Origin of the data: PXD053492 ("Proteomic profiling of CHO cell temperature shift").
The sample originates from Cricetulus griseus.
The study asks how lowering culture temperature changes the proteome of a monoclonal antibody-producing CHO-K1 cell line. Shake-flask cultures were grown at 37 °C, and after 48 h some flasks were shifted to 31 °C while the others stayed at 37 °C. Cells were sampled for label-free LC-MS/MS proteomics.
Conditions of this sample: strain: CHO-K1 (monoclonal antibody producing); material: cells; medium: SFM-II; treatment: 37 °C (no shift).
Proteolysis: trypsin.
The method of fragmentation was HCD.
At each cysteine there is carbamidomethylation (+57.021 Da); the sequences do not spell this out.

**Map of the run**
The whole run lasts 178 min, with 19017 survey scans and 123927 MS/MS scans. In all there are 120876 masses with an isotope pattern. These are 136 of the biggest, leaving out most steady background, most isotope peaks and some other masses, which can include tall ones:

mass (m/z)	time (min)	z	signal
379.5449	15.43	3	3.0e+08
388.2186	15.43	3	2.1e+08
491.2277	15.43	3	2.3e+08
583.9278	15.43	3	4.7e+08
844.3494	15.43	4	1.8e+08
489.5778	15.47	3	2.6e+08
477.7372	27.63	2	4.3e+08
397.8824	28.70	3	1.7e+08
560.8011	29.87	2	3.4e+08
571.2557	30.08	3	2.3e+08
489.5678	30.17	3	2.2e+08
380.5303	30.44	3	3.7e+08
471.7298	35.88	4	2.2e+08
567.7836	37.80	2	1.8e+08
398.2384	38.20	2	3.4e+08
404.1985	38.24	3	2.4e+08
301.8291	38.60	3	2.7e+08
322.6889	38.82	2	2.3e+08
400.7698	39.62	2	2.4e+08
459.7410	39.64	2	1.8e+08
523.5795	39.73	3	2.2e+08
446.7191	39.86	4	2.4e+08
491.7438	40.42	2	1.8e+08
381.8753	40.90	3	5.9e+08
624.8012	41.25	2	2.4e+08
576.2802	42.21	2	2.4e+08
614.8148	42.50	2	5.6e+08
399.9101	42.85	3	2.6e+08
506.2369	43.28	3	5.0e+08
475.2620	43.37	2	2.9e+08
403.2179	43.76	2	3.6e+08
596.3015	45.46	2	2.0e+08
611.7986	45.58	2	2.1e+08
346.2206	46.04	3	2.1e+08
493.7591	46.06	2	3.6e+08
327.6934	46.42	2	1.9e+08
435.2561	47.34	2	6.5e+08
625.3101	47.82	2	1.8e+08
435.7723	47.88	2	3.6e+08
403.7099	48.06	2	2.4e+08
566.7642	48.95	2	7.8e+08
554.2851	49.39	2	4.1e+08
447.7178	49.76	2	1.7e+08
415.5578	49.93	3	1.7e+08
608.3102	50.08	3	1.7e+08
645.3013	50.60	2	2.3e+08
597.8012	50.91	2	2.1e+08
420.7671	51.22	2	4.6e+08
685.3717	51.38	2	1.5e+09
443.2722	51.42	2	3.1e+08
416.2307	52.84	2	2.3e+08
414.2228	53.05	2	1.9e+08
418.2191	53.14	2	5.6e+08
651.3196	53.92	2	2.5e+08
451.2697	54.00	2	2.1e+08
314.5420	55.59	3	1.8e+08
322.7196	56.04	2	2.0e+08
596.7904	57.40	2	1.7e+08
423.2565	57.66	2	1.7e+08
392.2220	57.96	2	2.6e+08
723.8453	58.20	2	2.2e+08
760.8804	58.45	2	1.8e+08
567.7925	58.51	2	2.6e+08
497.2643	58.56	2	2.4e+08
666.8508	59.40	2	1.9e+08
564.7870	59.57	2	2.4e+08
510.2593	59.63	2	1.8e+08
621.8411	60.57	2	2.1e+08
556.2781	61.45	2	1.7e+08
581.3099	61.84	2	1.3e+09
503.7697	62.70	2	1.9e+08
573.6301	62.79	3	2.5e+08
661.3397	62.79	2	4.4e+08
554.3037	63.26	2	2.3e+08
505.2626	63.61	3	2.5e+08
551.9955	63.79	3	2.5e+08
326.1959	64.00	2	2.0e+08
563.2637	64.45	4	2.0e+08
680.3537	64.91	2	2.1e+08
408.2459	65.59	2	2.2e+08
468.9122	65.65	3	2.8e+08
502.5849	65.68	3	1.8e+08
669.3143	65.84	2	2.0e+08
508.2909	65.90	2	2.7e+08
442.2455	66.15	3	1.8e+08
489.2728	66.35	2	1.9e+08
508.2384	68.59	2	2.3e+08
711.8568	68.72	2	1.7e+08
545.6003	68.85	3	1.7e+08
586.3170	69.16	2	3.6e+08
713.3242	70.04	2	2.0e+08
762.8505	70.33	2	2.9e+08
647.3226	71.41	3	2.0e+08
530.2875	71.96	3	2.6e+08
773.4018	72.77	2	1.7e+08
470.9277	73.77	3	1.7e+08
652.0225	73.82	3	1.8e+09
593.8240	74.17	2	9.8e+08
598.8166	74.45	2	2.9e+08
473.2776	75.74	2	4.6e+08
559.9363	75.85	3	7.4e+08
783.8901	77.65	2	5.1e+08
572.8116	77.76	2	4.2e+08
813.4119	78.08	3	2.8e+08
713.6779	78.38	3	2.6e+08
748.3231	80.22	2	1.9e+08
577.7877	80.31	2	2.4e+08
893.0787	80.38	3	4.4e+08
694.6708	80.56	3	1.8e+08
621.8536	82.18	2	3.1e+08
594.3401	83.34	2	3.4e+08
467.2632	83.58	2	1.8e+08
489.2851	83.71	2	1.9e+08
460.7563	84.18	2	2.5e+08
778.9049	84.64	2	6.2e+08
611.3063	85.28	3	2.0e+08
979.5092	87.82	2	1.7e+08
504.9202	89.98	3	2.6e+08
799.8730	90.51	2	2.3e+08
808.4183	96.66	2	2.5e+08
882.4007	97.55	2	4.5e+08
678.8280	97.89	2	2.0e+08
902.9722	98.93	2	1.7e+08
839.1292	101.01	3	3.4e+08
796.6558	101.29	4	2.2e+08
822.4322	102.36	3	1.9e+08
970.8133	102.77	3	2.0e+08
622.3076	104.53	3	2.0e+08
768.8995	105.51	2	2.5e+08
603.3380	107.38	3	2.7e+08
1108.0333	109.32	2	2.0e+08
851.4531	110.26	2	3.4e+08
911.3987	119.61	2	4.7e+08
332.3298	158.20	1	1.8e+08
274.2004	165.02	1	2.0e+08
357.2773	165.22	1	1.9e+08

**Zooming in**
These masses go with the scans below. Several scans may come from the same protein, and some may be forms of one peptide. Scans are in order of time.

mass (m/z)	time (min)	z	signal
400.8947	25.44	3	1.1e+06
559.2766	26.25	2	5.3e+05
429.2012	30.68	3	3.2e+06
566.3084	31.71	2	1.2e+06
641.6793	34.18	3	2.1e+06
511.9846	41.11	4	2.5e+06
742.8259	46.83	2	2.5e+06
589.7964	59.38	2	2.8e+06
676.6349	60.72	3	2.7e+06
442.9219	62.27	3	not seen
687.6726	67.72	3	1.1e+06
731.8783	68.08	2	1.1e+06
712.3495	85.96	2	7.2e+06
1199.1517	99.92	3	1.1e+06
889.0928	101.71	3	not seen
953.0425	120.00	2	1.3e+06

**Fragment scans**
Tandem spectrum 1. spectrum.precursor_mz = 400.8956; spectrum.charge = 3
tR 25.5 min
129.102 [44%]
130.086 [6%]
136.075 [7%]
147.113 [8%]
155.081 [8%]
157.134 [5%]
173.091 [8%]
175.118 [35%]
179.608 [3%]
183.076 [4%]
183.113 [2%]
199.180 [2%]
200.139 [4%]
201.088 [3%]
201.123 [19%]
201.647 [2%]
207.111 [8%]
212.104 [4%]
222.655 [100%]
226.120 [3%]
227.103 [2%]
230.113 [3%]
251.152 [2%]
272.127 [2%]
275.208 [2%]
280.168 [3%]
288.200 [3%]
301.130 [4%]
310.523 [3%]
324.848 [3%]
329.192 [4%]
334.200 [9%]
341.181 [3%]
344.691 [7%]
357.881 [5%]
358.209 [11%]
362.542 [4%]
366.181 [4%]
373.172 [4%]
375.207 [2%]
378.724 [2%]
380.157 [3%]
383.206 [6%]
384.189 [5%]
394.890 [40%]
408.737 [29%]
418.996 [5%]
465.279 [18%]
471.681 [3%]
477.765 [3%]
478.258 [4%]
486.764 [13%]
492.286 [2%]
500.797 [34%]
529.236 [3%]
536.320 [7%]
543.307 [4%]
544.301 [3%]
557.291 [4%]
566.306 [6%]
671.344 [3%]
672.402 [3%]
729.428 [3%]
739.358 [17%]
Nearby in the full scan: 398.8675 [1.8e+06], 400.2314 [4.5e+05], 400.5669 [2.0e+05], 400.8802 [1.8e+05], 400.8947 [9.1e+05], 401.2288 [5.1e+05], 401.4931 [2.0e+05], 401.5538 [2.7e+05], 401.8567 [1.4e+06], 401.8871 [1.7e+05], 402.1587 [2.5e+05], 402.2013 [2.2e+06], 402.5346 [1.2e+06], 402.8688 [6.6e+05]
What each peak is: 175.118 y1 | 222.655 y3^2+ | 280.168 y4^2+ | 344.691 y5^2+ | 408.737 y6^2+ | 465.279 y7^2+ | 310.523 y7^3+ | 500.797 y8^2+ | 334.200 y8^3+ | 536.320 y9^2+ | 357.881 y9^3+ | 201.088 b2 | 272.127 b3 | 671.344 y5-NH3 | 492.286 y8-NH3^2+ | 183.076 b2-H2O | 739.358 b7-H2O | 173.091 a2 | 394.890 p-H2O^3+ | 373.172 int. KED
Candidates, best first: {"EAALKEDLRR": "99%"}

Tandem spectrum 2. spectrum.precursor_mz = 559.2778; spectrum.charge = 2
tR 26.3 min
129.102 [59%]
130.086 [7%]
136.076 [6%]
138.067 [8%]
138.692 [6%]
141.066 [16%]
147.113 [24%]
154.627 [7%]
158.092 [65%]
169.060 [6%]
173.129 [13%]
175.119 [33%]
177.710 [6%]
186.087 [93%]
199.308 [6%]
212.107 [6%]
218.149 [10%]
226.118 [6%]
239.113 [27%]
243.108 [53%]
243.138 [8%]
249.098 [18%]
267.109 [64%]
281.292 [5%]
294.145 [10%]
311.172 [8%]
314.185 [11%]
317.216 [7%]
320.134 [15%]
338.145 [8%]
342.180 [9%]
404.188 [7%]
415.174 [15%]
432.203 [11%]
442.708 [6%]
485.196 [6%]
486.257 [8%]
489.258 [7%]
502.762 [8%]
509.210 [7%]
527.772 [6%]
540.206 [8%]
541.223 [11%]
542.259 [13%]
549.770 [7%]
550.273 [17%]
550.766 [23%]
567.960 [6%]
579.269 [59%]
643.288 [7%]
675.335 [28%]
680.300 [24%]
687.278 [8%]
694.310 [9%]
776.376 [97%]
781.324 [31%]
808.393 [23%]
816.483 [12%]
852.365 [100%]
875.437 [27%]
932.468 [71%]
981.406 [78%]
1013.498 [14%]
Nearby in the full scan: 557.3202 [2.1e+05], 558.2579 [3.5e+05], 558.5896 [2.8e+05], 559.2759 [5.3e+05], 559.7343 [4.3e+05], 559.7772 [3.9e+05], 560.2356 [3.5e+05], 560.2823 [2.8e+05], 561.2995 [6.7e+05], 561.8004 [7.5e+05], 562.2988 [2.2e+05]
What each peak is: 147.113 y1 | 218.149 y2 | 317.216 y3 | 675.335 y7 | 776.376 y8 | 875.437 y9 | 932.468 y10 | 186.087 b2 | 243.108 b3 | 342.180 b4 | 129.102 y1-H2O | 130.086 y1-NH3 | 486.257 y5-NH3 | 169.060 b2-NH3 | 541.223 b6-NH3 | 158.092 a2 | 550.273 p-H2O^2+ | 550.766 p-NH3^2+
Candidates, best first: {"NAGVTDGGEVAK": "99%"}

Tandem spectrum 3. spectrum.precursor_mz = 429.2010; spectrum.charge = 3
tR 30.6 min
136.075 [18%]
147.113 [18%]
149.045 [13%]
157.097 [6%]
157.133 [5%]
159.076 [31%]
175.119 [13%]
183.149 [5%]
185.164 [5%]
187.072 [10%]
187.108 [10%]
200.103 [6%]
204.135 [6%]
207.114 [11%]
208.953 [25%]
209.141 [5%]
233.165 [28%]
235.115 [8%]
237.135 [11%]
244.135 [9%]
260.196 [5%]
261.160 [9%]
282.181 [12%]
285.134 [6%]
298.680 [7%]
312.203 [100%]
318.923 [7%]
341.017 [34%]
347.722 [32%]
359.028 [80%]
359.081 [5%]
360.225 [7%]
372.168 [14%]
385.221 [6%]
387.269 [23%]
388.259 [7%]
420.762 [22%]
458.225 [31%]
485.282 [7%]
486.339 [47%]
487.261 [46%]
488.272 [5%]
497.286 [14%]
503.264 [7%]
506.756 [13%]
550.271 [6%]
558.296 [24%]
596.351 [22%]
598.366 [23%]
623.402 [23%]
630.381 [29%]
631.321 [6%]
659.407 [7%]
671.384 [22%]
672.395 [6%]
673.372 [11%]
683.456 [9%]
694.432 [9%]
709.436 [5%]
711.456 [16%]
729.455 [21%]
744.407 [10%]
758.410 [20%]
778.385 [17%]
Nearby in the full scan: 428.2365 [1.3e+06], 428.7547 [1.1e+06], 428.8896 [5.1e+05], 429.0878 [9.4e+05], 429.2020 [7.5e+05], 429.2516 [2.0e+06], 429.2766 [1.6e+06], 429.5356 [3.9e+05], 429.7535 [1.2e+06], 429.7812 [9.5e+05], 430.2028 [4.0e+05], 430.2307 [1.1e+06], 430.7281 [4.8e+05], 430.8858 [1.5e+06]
What each peak is: 175.119 y1 | 503.264 y4 | 631.321 y5 | 778.385 y6 | 458.225 y7^2+ | 506.756 y8^2+ | 550.271 y9^2+ | 187.072 b2 | 159.076 a2
Candidates, best first: {"DASPHFQAEQR": "90%"}

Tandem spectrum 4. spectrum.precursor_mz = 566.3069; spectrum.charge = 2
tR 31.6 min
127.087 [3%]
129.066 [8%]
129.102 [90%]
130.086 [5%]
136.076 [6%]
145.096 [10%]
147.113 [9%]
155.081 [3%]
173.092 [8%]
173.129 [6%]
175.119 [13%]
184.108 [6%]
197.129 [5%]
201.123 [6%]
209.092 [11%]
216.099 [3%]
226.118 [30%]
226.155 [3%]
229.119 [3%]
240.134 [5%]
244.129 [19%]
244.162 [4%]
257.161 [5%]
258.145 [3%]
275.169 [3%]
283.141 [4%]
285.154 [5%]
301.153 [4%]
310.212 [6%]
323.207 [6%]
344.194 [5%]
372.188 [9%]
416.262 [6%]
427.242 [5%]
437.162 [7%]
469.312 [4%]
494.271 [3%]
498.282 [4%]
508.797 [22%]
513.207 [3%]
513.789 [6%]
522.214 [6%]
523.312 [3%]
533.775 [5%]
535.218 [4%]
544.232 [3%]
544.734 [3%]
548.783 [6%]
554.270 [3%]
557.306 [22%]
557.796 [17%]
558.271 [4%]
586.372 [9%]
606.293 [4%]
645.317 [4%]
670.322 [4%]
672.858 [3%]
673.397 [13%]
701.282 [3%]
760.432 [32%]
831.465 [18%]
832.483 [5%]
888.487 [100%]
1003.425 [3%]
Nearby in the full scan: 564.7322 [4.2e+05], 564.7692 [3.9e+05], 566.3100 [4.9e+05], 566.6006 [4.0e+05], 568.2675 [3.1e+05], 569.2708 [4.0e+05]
What each peak is: 175.119 y1 | 416.262 y3 | 586.372 y5 | 673.397 y6 | 760.432 y7 | 831.465 y8 | 888.487 y9 | 508.797 y10^2+ | 244.129 b2 | 301.153 b3 | 372.188 b4 | 226.118 b2-H2O | 283.141 b3-H2O | 344.194 a4 | 557.306 p-H2O^2+ | 557.796 p-NH3^2+ | 129.066 int. GA | 216.099 int. GAS | 240.134 int. SGL-H2O | 257.161 int. KGA | 258.145 int. SGL
Candidates, best first: {"DKGASSGLLQR": "99%"}

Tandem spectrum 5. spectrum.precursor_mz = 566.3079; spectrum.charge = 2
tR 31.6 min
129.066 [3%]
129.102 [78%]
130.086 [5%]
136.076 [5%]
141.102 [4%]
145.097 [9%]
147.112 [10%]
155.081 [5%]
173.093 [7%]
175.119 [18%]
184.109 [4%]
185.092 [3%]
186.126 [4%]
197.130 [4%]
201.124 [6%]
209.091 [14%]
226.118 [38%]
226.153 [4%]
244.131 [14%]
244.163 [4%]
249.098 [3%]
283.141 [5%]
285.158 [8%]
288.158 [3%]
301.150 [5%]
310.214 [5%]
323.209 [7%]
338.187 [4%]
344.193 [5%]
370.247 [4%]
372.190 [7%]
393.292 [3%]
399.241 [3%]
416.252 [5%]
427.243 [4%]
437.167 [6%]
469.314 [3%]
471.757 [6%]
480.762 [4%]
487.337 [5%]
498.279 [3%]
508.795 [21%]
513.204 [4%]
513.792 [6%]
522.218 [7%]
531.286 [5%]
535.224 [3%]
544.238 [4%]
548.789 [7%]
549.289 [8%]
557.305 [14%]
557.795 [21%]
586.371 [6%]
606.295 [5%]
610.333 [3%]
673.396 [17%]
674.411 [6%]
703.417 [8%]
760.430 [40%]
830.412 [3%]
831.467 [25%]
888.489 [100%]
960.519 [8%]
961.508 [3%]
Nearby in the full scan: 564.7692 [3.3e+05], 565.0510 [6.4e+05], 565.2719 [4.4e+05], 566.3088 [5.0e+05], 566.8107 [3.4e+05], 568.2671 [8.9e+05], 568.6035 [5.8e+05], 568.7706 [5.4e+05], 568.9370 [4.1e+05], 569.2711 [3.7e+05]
The same precursor as scan 4 and at about the same time. Shared peaks include that scan's b4, y1, y5, y6, y7, y8, y9 and y10^2+.
What each peak is: 175.119 y1 | 586.371 y5 | 673.396 y6 | 760.430 y7 | 831.467 y8 | 888.489 y9 | 508.795 y10^2+ | 244.131 b2 | 301.150 b3 | 372.190 b4 | 226.118 b2-H2O | 283.141 b3-H2O | 344.193 a4 | 557.305 p-H2O^2+ | 557.795 p-NH3^2+ | 129.066 int. GA
Candidates, best first: {"DKGASSGLLQR": "99%"}

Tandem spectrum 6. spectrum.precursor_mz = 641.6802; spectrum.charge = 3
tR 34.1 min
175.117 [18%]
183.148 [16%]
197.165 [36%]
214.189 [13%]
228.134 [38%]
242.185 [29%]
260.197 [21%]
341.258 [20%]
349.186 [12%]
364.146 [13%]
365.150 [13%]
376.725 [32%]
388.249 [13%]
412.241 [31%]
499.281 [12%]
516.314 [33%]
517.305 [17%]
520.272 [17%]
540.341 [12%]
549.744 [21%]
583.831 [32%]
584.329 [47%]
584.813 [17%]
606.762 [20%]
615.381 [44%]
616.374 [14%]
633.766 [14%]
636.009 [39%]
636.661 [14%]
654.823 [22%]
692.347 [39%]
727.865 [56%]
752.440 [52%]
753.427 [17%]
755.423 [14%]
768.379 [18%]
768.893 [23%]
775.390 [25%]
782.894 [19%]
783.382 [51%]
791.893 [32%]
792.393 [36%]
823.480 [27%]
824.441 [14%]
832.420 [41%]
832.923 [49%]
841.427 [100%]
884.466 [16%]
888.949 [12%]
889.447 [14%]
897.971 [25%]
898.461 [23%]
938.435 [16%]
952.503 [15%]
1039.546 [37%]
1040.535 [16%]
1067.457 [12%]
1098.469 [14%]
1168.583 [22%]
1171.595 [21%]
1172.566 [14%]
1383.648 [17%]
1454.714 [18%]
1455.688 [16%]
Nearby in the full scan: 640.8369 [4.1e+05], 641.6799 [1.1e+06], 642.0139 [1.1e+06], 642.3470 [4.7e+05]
What each peak is: 260.197 y2 | 388.249 y3 | 516.314 y4 | 615.381 y5 | 752.440 y6 | 376.725 y6^2+ | 823.480 y7 | 412.241 y7^2+ | 952.503 y8 | 1039.546 y9 | 520.272 y9^2+ | 1168.583 y10 | 692.347 y12^2+ | 1454.714 y13 | 727.865 y13^2+ | 791.893 y14^2+ | 841.427 y15^2+ | 897.971 y16^2+ | 242.185 b2 | 341.258 b3 | 540.341 b5 | 1171.595 b11 | 654.823 b12^2+ | 768.379 b14^2+ | 832.420 b15^2+ | 888.949 b16^2+ | 499.281 y4-NH3 | 782.894 y14-H2O^2+ | 783.382 y14-NH3^2+ | 832.923 y15-NH3^2+ | 889.447 y16-NH3^2+ | 214.189 a2 | 636.009 p-NH3^3+ | 228.134 int. VQ | 792.393 y14^2+ isotope
Candidates, best first: {"KIVQASQESEAHVQQLK": "99%"}

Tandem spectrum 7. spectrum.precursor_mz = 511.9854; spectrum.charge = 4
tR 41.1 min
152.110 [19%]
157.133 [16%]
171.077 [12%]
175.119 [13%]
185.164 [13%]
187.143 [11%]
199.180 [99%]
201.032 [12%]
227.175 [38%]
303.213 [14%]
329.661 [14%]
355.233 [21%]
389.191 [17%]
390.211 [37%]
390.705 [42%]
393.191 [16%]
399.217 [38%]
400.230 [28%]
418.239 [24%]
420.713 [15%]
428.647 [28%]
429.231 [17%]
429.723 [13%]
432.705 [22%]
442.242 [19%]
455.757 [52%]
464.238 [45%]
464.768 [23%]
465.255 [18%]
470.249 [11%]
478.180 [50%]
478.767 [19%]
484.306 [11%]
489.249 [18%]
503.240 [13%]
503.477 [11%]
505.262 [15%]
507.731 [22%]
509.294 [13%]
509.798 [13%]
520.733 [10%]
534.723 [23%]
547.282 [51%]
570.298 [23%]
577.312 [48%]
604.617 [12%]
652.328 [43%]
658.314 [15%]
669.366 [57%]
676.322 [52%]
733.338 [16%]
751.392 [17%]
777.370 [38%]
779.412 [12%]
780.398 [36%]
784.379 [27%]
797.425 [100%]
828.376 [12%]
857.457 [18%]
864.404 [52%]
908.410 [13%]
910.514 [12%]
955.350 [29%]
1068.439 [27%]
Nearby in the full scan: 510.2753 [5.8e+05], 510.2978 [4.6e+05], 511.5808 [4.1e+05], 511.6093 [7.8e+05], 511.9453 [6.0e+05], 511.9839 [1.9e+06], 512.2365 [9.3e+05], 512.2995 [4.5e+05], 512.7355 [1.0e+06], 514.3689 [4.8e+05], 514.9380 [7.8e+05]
What each peak is: 303.213 y2 | 152.110 y2^2+ | 418.239 y3 | 547.282 y4 | 676.322 y5 | 777.370 y6 | 389.191 y6^2+ | 864.404 y7 | 432.705 y7^2+ | 489.249 y8^2+ | 428.647 b7^2+ | 955.350 b8 | 478.180 b8^2+ | 1068.439 b9 | 534.723 b9^2+ | 400.230 y3-H2O | 658.314 y5-H2O | 329.661 y5-H2O^2+ | 507.731 p-NH3^4+
Candidates, best first: {"CGQEEHDVLLSTEEDRK": "99%"}

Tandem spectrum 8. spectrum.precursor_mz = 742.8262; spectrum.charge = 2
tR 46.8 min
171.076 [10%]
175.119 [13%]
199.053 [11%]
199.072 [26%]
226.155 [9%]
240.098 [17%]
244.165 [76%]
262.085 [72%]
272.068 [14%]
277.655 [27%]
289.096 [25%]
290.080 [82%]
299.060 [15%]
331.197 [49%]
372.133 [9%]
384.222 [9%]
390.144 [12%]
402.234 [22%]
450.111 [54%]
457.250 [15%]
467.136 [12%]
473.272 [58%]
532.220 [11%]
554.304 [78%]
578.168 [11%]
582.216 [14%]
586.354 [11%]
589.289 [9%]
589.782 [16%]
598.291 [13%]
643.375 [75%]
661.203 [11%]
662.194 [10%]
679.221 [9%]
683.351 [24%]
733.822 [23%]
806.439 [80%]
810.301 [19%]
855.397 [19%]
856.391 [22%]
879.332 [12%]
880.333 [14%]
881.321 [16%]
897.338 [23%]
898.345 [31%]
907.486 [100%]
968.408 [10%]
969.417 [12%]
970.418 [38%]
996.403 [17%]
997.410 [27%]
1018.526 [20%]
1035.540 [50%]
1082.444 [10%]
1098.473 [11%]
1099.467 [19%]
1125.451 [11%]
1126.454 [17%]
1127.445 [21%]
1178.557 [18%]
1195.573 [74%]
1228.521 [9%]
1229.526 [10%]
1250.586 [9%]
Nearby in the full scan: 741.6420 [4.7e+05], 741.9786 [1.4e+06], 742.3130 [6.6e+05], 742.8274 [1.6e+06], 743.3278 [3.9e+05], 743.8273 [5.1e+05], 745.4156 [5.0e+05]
What each peak is: 244.165 y2 | 331.197 y3 | 402.234 y4 | 473.272 y5 | 586.354 y6 | 643.375 y7 | 806.439 y8 | 907.486 y9 | 1035.540 y10 | 1195.573 y11 | 598.291 y11^2+ | 290.080 b2 | 450.111 b3 | 578.168 b4 | 679.221 b5 | 226.155 y2-H2O | 384.222 y4-H2O | 1018.526 y10-NH3 | 1178.557 y11-NH3 | 589.289 y11-H2O^2+ | 589.782 y11-NH3^2+ | 272.068 b2-H2O | 661.203 b5-H2O | 662.194 b5-NH3 | 262.085 a2 | 733.822 p-H2O^2+ | 289.096 int. CQ | 372.133 int. CQT-H2O | 390.144 int. CQT
Candidates, best first: {"CECQTYGIAASPK": "99%"}

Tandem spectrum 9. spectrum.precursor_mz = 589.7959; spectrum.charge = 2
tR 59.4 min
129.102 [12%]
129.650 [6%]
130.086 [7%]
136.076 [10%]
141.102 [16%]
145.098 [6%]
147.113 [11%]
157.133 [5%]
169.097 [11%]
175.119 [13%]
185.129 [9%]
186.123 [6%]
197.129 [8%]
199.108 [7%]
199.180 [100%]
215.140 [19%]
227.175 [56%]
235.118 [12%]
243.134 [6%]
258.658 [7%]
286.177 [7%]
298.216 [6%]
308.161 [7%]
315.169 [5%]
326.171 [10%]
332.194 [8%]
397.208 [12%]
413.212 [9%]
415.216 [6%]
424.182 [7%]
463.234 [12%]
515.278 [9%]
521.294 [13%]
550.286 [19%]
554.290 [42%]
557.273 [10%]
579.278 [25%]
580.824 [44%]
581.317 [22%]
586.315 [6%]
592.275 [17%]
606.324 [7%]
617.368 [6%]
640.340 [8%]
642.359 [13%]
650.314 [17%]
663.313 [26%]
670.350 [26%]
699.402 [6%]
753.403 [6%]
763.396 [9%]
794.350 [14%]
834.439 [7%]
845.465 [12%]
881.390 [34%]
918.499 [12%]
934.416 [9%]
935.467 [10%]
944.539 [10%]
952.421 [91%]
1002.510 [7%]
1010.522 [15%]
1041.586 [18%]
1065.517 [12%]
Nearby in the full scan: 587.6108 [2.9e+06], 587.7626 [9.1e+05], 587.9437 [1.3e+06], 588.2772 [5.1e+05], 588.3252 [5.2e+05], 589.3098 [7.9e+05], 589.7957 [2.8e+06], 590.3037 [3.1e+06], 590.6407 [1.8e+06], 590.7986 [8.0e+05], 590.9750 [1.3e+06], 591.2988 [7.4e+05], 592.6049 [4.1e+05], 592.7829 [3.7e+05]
What each peak is: 147.113 y1 | 332.194 y3 | 463.234 y4 | 592.275 y5 | 663.313 y6 | 794.350 y7 | 881.390 y8 | 952.421 y9 | 1065.517 y10 | 227.175 b2 | 298.216 b3 | 129.102 y1-H2O | 130.086 y1-NH3 | 186.123 y2-H2O | 315.169 y3-NH3 | 934.416 y9-H2O | 199.180 a2 | 157.133 int. LA-CO | 185.129 int. LA
Candidates, best first: {"ILASMAEMQGK": "99%"}
Likely interfering peptide: EITALAPSTM[+15.9949]K (2+, m/z 589.31): 243.134 b2 | 415.216 b4 | 579.278 y5 | 650.314 y6 | 834.439 y8

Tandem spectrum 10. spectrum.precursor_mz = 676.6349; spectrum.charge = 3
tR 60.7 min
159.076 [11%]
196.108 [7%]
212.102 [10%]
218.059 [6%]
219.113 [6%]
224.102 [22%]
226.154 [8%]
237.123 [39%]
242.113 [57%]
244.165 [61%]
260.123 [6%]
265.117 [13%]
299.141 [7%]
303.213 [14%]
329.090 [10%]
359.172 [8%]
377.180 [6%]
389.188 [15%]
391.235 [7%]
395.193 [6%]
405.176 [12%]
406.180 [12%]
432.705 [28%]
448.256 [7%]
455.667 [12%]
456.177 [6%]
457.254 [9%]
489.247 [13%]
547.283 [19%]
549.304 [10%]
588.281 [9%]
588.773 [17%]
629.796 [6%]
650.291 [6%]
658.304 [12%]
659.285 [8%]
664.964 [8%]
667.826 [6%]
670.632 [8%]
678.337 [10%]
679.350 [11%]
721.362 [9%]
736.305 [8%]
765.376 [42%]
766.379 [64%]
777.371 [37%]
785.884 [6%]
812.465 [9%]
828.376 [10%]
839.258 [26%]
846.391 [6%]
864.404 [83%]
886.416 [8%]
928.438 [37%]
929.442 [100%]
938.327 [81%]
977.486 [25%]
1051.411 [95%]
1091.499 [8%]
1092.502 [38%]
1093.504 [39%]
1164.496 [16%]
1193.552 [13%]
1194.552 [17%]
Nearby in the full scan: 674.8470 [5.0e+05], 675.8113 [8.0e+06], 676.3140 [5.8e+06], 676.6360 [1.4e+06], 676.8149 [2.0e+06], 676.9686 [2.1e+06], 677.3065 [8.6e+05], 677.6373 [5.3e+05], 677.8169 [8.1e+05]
Relative to scan 7, this peptide measures about 17.03 Da lighter. The peaks in common include scan 7's y2, y4, y6, y6^2+, y7, y7^2+ and y8^2+. Moved by the same mass: scan 7's b8 to 938.327, b9 to 1051.411.
What each peak is: 303.213 y2 | 547.283 y4 | 777.371 y6 | 389.188 y6^2+ | 864.404 y7 | 432.705 y7^2+ | 977.486 y8 | 489.247 y8^2+ | 721.362 y12^2+ | 785.884 y13^2+ | 218.059 b2 | 329.090 b3 | 839.258 b7 | 938.327 b8 | 1051.411 b9 | 1164.496 b10 | 846.391 y7-H2O | 670.632 p-H2O^3+
Candidates, best first: {"CGQ[-17.0265]EEHDVLLSTEEDRK": "75%"}

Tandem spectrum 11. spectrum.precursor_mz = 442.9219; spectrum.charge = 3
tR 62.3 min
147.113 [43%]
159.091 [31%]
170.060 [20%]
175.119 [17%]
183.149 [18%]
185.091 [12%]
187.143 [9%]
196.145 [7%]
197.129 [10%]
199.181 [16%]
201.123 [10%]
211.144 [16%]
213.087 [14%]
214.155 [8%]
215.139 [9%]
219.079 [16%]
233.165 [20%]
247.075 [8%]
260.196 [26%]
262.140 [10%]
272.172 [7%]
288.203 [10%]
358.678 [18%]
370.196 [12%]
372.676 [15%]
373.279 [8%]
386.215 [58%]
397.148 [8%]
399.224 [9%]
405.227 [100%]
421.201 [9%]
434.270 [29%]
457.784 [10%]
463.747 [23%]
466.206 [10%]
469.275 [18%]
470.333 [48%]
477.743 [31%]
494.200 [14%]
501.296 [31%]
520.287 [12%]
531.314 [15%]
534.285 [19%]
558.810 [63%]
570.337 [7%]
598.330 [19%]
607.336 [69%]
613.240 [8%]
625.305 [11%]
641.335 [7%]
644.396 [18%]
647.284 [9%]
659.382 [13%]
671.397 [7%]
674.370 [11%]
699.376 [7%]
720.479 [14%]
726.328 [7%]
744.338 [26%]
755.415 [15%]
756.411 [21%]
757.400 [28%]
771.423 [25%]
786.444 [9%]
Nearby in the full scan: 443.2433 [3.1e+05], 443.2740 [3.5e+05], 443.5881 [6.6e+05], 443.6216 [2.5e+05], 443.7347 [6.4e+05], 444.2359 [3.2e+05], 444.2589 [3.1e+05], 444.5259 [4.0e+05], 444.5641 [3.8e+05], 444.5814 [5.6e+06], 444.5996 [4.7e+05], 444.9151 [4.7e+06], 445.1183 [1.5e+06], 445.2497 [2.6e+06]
What each peak is: 147.113 y1 | 260.196 y2 | 373.279 y3 | 187.143 y3^2+ | 674.370 y6 | 558.810 y10^2+ | 607.336 y11^2+ | 405.227 y11^3+ | 211.144 b2 | 598.330 y11-H2O^2+ | 183.149 a2
Candidates, best first: {"IPVLETDEGILK": "98%"}

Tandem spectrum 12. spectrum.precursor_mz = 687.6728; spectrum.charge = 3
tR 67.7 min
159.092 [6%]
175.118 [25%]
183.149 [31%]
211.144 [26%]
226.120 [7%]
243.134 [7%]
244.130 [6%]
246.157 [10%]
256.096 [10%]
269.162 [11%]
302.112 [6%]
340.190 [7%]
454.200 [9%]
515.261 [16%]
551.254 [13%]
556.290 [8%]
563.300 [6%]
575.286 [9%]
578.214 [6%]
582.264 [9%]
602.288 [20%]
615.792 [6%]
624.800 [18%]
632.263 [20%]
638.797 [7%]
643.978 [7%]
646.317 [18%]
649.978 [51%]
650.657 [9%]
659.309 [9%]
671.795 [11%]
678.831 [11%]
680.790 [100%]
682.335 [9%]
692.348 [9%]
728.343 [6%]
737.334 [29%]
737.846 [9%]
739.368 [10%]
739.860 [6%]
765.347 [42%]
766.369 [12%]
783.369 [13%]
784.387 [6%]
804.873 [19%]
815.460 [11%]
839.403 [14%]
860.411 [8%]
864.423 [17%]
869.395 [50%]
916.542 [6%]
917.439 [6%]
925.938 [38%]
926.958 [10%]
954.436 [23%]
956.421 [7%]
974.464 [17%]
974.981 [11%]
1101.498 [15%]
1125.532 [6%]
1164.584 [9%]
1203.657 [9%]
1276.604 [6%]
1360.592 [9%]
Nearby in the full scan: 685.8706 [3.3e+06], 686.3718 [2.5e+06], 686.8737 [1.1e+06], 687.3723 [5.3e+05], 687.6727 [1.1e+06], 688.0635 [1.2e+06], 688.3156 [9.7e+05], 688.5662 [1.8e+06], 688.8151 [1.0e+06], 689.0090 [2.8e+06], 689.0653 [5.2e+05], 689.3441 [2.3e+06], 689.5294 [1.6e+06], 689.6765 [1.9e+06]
What each peak is: 175.118 y1 | 515.261 y5 | 602.288 y6 | 765.347 y7 | 864.423 y8 | 682.335 y13^2+ | 804.873 y15^2+ | 869.395 y16^2+ | 925.938 y17^2+ | 974.464 y18^2+ | 649.978 y18^3+ | 211.144 b2 | 183.149 a2 | 226.120 int. PAG
Candidates, best first: {"LPLEMNAQGDKVYSPAGDR": "99%"}

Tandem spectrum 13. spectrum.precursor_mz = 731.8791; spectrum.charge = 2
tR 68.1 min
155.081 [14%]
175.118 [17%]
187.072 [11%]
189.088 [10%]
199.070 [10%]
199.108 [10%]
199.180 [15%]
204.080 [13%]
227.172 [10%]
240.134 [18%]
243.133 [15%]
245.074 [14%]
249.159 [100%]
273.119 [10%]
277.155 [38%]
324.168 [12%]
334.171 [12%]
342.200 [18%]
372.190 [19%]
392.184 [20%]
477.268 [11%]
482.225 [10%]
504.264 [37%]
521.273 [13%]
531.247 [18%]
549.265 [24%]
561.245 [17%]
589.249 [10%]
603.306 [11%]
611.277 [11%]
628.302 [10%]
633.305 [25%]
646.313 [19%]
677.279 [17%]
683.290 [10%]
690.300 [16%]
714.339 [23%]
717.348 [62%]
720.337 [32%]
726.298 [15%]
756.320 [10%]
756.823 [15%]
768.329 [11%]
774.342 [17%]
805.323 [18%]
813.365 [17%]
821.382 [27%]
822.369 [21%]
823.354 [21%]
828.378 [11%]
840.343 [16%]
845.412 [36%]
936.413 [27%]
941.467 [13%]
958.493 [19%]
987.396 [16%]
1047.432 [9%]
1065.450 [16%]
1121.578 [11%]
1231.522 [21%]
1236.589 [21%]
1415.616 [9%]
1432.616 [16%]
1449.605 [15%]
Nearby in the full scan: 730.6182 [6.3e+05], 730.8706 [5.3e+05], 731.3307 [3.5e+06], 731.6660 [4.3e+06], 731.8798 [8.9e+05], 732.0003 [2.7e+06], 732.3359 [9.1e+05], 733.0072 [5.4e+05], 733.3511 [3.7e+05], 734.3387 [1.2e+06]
What each peak is: 175.118 y1 | 717.348 y6 | 845.412 y7 | 958.493 y8 | 1121.578 y9 | 1236.589 y10 | 227.172 b2 | 342.200 b3 | 828.378 y7-NH3 | 941.467 y8-NH3 | 199.180 a2
Candidates, best first: {"ILDYIQPSTQER": "99%"}

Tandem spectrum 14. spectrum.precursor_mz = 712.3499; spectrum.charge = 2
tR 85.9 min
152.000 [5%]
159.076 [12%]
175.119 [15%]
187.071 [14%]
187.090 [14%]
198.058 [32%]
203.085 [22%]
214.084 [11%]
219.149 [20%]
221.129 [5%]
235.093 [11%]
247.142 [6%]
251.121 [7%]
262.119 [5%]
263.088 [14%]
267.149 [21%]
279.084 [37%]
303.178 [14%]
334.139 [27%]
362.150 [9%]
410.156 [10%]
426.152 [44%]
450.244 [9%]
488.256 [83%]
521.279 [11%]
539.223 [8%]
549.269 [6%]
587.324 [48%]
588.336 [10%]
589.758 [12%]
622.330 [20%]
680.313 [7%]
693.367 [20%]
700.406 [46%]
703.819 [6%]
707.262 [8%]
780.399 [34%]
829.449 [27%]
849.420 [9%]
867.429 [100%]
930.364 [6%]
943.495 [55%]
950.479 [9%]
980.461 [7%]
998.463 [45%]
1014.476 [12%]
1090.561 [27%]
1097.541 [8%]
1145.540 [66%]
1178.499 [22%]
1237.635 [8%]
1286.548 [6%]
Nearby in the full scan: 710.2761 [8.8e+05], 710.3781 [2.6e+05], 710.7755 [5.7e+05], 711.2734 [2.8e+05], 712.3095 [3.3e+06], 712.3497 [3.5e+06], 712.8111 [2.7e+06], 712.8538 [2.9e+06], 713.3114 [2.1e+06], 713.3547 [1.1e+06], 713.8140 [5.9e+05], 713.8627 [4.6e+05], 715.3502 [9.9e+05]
What each peak is: 175.119 y1 | 303.178 y2 | 488.256 y4 | 587.324 y5 | 700.406 y6 | 829.449 y7 | 943.495 y8 | 1090.561 y9 | 1237.635 y10 | 187.071 b2 | 334.139 b3 | 707.262 b6-NH3 | 159.076 a2
Candidates, best first: {"GEFFNELVGQQR": "99%"}
Likely interfering peptide: M[+15.9949]MFMSSATAFQR (2+, m/z 712.31): 279.084 b2 | 426.152 b3 | 450.244 y3 | 521.279 y4 | 622.330 y5 | 693.367 y6 | 780.399 y7 | 867.429 y8 | 1145.540 y10

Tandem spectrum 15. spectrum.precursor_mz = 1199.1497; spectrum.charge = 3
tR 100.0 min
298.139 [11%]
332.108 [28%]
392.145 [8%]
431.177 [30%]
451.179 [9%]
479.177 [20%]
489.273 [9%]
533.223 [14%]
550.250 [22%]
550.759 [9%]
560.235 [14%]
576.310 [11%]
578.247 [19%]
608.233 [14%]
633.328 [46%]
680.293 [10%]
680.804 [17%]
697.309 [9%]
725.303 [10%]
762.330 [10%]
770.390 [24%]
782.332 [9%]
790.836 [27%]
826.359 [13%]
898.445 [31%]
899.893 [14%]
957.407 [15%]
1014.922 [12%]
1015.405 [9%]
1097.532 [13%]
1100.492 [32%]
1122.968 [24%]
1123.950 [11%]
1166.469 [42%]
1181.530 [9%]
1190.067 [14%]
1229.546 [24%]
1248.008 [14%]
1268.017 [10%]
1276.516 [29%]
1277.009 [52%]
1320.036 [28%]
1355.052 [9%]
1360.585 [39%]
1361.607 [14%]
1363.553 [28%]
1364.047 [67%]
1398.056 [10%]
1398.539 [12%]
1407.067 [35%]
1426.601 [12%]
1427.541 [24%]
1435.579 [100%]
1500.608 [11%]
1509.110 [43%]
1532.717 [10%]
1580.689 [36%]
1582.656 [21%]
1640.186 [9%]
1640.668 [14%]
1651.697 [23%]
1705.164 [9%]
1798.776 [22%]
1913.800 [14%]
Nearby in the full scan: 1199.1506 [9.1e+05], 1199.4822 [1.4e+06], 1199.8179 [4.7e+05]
What each peak is: 489.273 y5 | 576.310 y6 | 633.328 y7 | 770.390 y8 | 898.445 y9 | 1100.492 y11 | 550.759 y11^2+ | 1229.546 y12 | 1360.585 y13 | 680.804 y13^2+ | 762.330 y14^2+ | 1580.689 y15 | 790.836 y15^2+ | 1651.697 y16 | 826.359 y16^2+ | 1798.776 y17 | 899.893 y17^2+ | 1913.800 y18 | 957.407 y18^2+ | 1014.922 y19^2+ | 1122.968 y21^2+ | 1166.469 y22^2+ | 1248.008 y23^2+ | 1276.516 y24^2+ | 1320.036 y25^2+ | 1363.553 y26^2+ | 1407.067 y27^2+ | 1435.579 y28^2+ | 1509.110 y29^2+ | 1582.656 y30^2+ | 1640.186 y31^2+ | 431.177 b4 | 578.247 b5 | 725.303 b6 | 782.332 b7 | 1268.017 y24-NH3^2+ | 1355.052 y26-NH3^2+ | 1398.056 y27-H2O^2+ | 1398.539 y27-NH3^2+ | 1500.608 y29-NH3^2+ | 298.139 b3-H2O | 560.235 b5-H2O | 550.250 a5 | 332.108 int. SED | 392.145 int. EDF | 479.177 int. SEDF | 1277.009 y24^2+ isotope | 1364.047 y26^2+ isotope
Candidates, best first: {"VSEDFFGSSSGYSSEDDFAGYMESDQHGSGSGLR at M+1": "99%"}

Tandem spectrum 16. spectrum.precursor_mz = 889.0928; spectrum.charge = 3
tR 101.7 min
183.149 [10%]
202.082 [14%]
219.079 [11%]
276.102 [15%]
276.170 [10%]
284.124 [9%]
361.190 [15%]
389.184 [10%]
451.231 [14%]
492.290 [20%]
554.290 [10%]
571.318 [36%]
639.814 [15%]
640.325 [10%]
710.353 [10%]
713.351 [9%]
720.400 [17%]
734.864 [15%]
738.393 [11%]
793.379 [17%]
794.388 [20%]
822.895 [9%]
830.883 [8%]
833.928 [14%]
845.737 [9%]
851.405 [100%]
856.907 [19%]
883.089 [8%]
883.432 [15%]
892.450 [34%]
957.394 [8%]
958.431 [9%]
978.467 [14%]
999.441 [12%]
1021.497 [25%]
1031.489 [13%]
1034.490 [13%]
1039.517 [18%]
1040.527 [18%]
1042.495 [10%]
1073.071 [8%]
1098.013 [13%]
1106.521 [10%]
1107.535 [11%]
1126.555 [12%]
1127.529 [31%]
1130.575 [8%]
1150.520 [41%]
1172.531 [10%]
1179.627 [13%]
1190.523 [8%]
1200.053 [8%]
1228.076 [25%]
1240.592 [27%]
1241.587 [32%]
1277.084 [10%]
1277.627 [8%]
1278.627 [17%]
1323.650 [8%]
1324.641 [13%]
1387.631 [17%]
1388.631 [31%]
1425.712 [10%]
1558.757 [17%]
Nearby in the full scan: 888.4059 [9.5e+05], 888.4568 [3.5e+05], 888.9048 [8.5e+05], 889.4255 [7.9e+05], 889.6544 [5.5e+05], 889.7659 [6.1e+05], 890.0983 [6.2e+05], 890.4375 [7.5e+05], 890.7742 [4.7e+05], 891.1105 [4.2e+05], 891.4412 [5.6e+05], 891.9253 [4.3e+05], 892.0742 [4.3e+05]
What each peak is: 492.290 y4 | 720.400 y6 | 892.450 y8 | 1021.497 y9 | 1150.520 y10 | 1278.627 y11 | 639.814 y11^2+ | 1425.712 y12 | 713.351 y12^2+ | 833.928 y15^2+ | 978.467 y18^2+ | 1042.495 y19^2+ | 1106.521 y20^2+ | 1228.076 y23^2+ | 710.353 b7 | 999.441 b10 | 1240.592 b13 | 1387.631 b14 | 822.895 b16^2+ | 1098.013 y20-NH3^2+ | 183.149 a2 | 883.089 p-H2O^3+ | 883.432 p-NH3^3+ | 1241.587 b13 isotope
Candidates, best first: {"LPGGEQQSSDAGLFKEEGDLDFLGR": "99%"}

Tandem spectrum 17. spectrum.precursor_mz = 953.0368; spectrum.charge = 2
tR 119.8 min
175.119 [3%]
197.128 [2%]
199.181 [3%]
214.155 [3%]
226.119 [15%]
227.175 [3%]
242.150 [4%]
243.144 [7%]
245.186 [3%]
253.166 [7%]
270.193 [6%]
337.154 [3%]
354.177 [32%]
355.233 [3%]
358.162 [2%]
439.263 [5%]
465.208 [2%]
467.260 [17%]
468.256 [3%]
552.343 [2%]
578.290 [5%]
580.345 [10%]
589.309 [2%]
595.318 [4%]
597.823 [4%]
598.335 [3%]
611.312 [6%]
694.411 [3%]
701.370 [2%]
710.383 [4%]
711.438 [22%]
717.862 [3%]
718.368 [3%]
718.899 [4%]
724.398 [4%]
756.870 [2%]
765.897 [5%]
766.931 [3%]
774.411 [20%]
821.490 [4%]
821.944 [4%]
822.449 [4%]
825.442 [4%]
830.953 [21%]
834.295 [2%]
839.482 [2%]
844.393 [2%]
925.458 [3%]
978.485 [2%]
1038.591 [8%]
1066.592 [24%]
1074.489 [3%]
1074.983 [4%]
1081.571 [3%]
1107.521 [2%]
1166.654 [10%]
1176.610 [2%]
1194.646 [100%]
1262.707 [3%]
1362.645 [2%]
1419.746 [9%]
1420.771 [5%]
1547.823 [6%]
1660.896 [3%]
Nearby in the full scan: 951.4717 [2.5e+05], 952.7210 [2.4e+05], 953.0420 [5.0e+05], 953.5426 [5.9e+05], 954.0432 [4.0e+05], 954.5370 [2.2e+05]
What each peak is: 245.186 y2 | 711.438 y6 | 270.193 b2 | 611.312 b5 | 724.398 b6 | 825.442 b7 | 1066.592 b9 | 1194.646 b10 | 597.823 b10^2+ | 1419.746 b12 | 710.383 b12^2+ | 1547.823 b13 | 774.411 b13^2+ | 1660.896 b14 | 830.953 b14^2+ | 227.175 y2-H2O | 694.411 y6-NH3 | 253.166 b2-NH3 | 468.256 b8-H2O^2+ | 589.309 b10-NH3^2+ | 701.370 b12-H2O^2+ | 765.897 b13-NH3^2+ | 821.944 b14-H2O^2+ | 822.449 b14-NH3^2+ | 1038.591 a9 | 1166.654 a10 | 214.155 int. QI-CO | 226.119 int. QP | 242.150 int. QI | 354.177 int. QPQ | 355.233 int. QLL | 358.162 int. EDI | 467.260 int. QIQP | 580.345 int. PQQLL
Candidates, best first: {"LRPEDITQIQPQQLLL": "99%"}

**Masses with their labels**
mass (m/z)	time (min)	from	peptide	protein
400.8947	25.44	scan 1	EAALKEDLRR	Sun2
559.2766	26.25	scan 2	NAGVTDGGEVAK	Hint2
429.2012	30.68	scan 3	DASPHFQAEQR	Sun2
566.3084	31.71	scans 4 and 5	DKGASSGLLQR	Sun2
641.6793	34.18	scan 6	KIVQASQESEAHVQQLK	Sun2
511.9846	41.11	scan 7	CGQEEHDVLLSTEEDRK	Tes
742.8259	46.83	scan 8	CECQTYGIAASPK	Itgb1
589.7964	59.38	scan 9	ILASMAEMQGK	Sun2
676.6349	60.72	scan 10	CGQ[-17.0265]EEHDVLLSTEEDRK (uncertain)	Tes, if the peptide is right
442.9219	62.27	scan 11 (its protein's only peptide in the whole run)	IPVLETDEGILK	Tep1 (rests on one peptide)
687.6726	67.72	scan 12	LPLEMNAQGDKVYSPAGDR	Tes
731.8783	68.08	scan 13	ILDYIQPSTQER	Rbm6
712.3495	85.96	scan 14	GEFFNELVGQQR	Itgb1
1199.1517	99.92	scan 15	VSEDFFGSSSGYSSEDDFAGYMESDQHGSGSGLR at M+1	Sun2
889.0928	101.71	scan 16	LPGGEQQSSDAGLFKEEGDLDFLGR	Rbm6
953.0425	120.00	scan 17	LRPEDITQIQPQQLLL	Itgb1

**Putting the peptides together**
- Scans 1, 3, 4, 5, 6, 9 and 15: 6 peptides of Protein unc-84-like B (Sun2, G3I2J5). These scans cover residues 133-166, 278-288, 353-362, 389-405, 481-491 and 505-515 of its 730 residues.
- Scans 7 and 12: 2 peptides of Testin (Tes, G3H9I6). These scans cover residues 46-62 and 194-212 of its 414 residues. Scan 10 may belong here too.
- Scans 8, 14 and 17: 3 peptides of Integrin beta (Itgb1, G3HZ55). These scans cover residues 106-121, 229-240 and 464-476 of its 798 residues.
- Scans 13 and 16: 2 peptides of RNA binding motif protein 6 (Rbm6, A0A8C2MIY9). These scans cover residues 292-303 and 372-396 of its 1119 residues.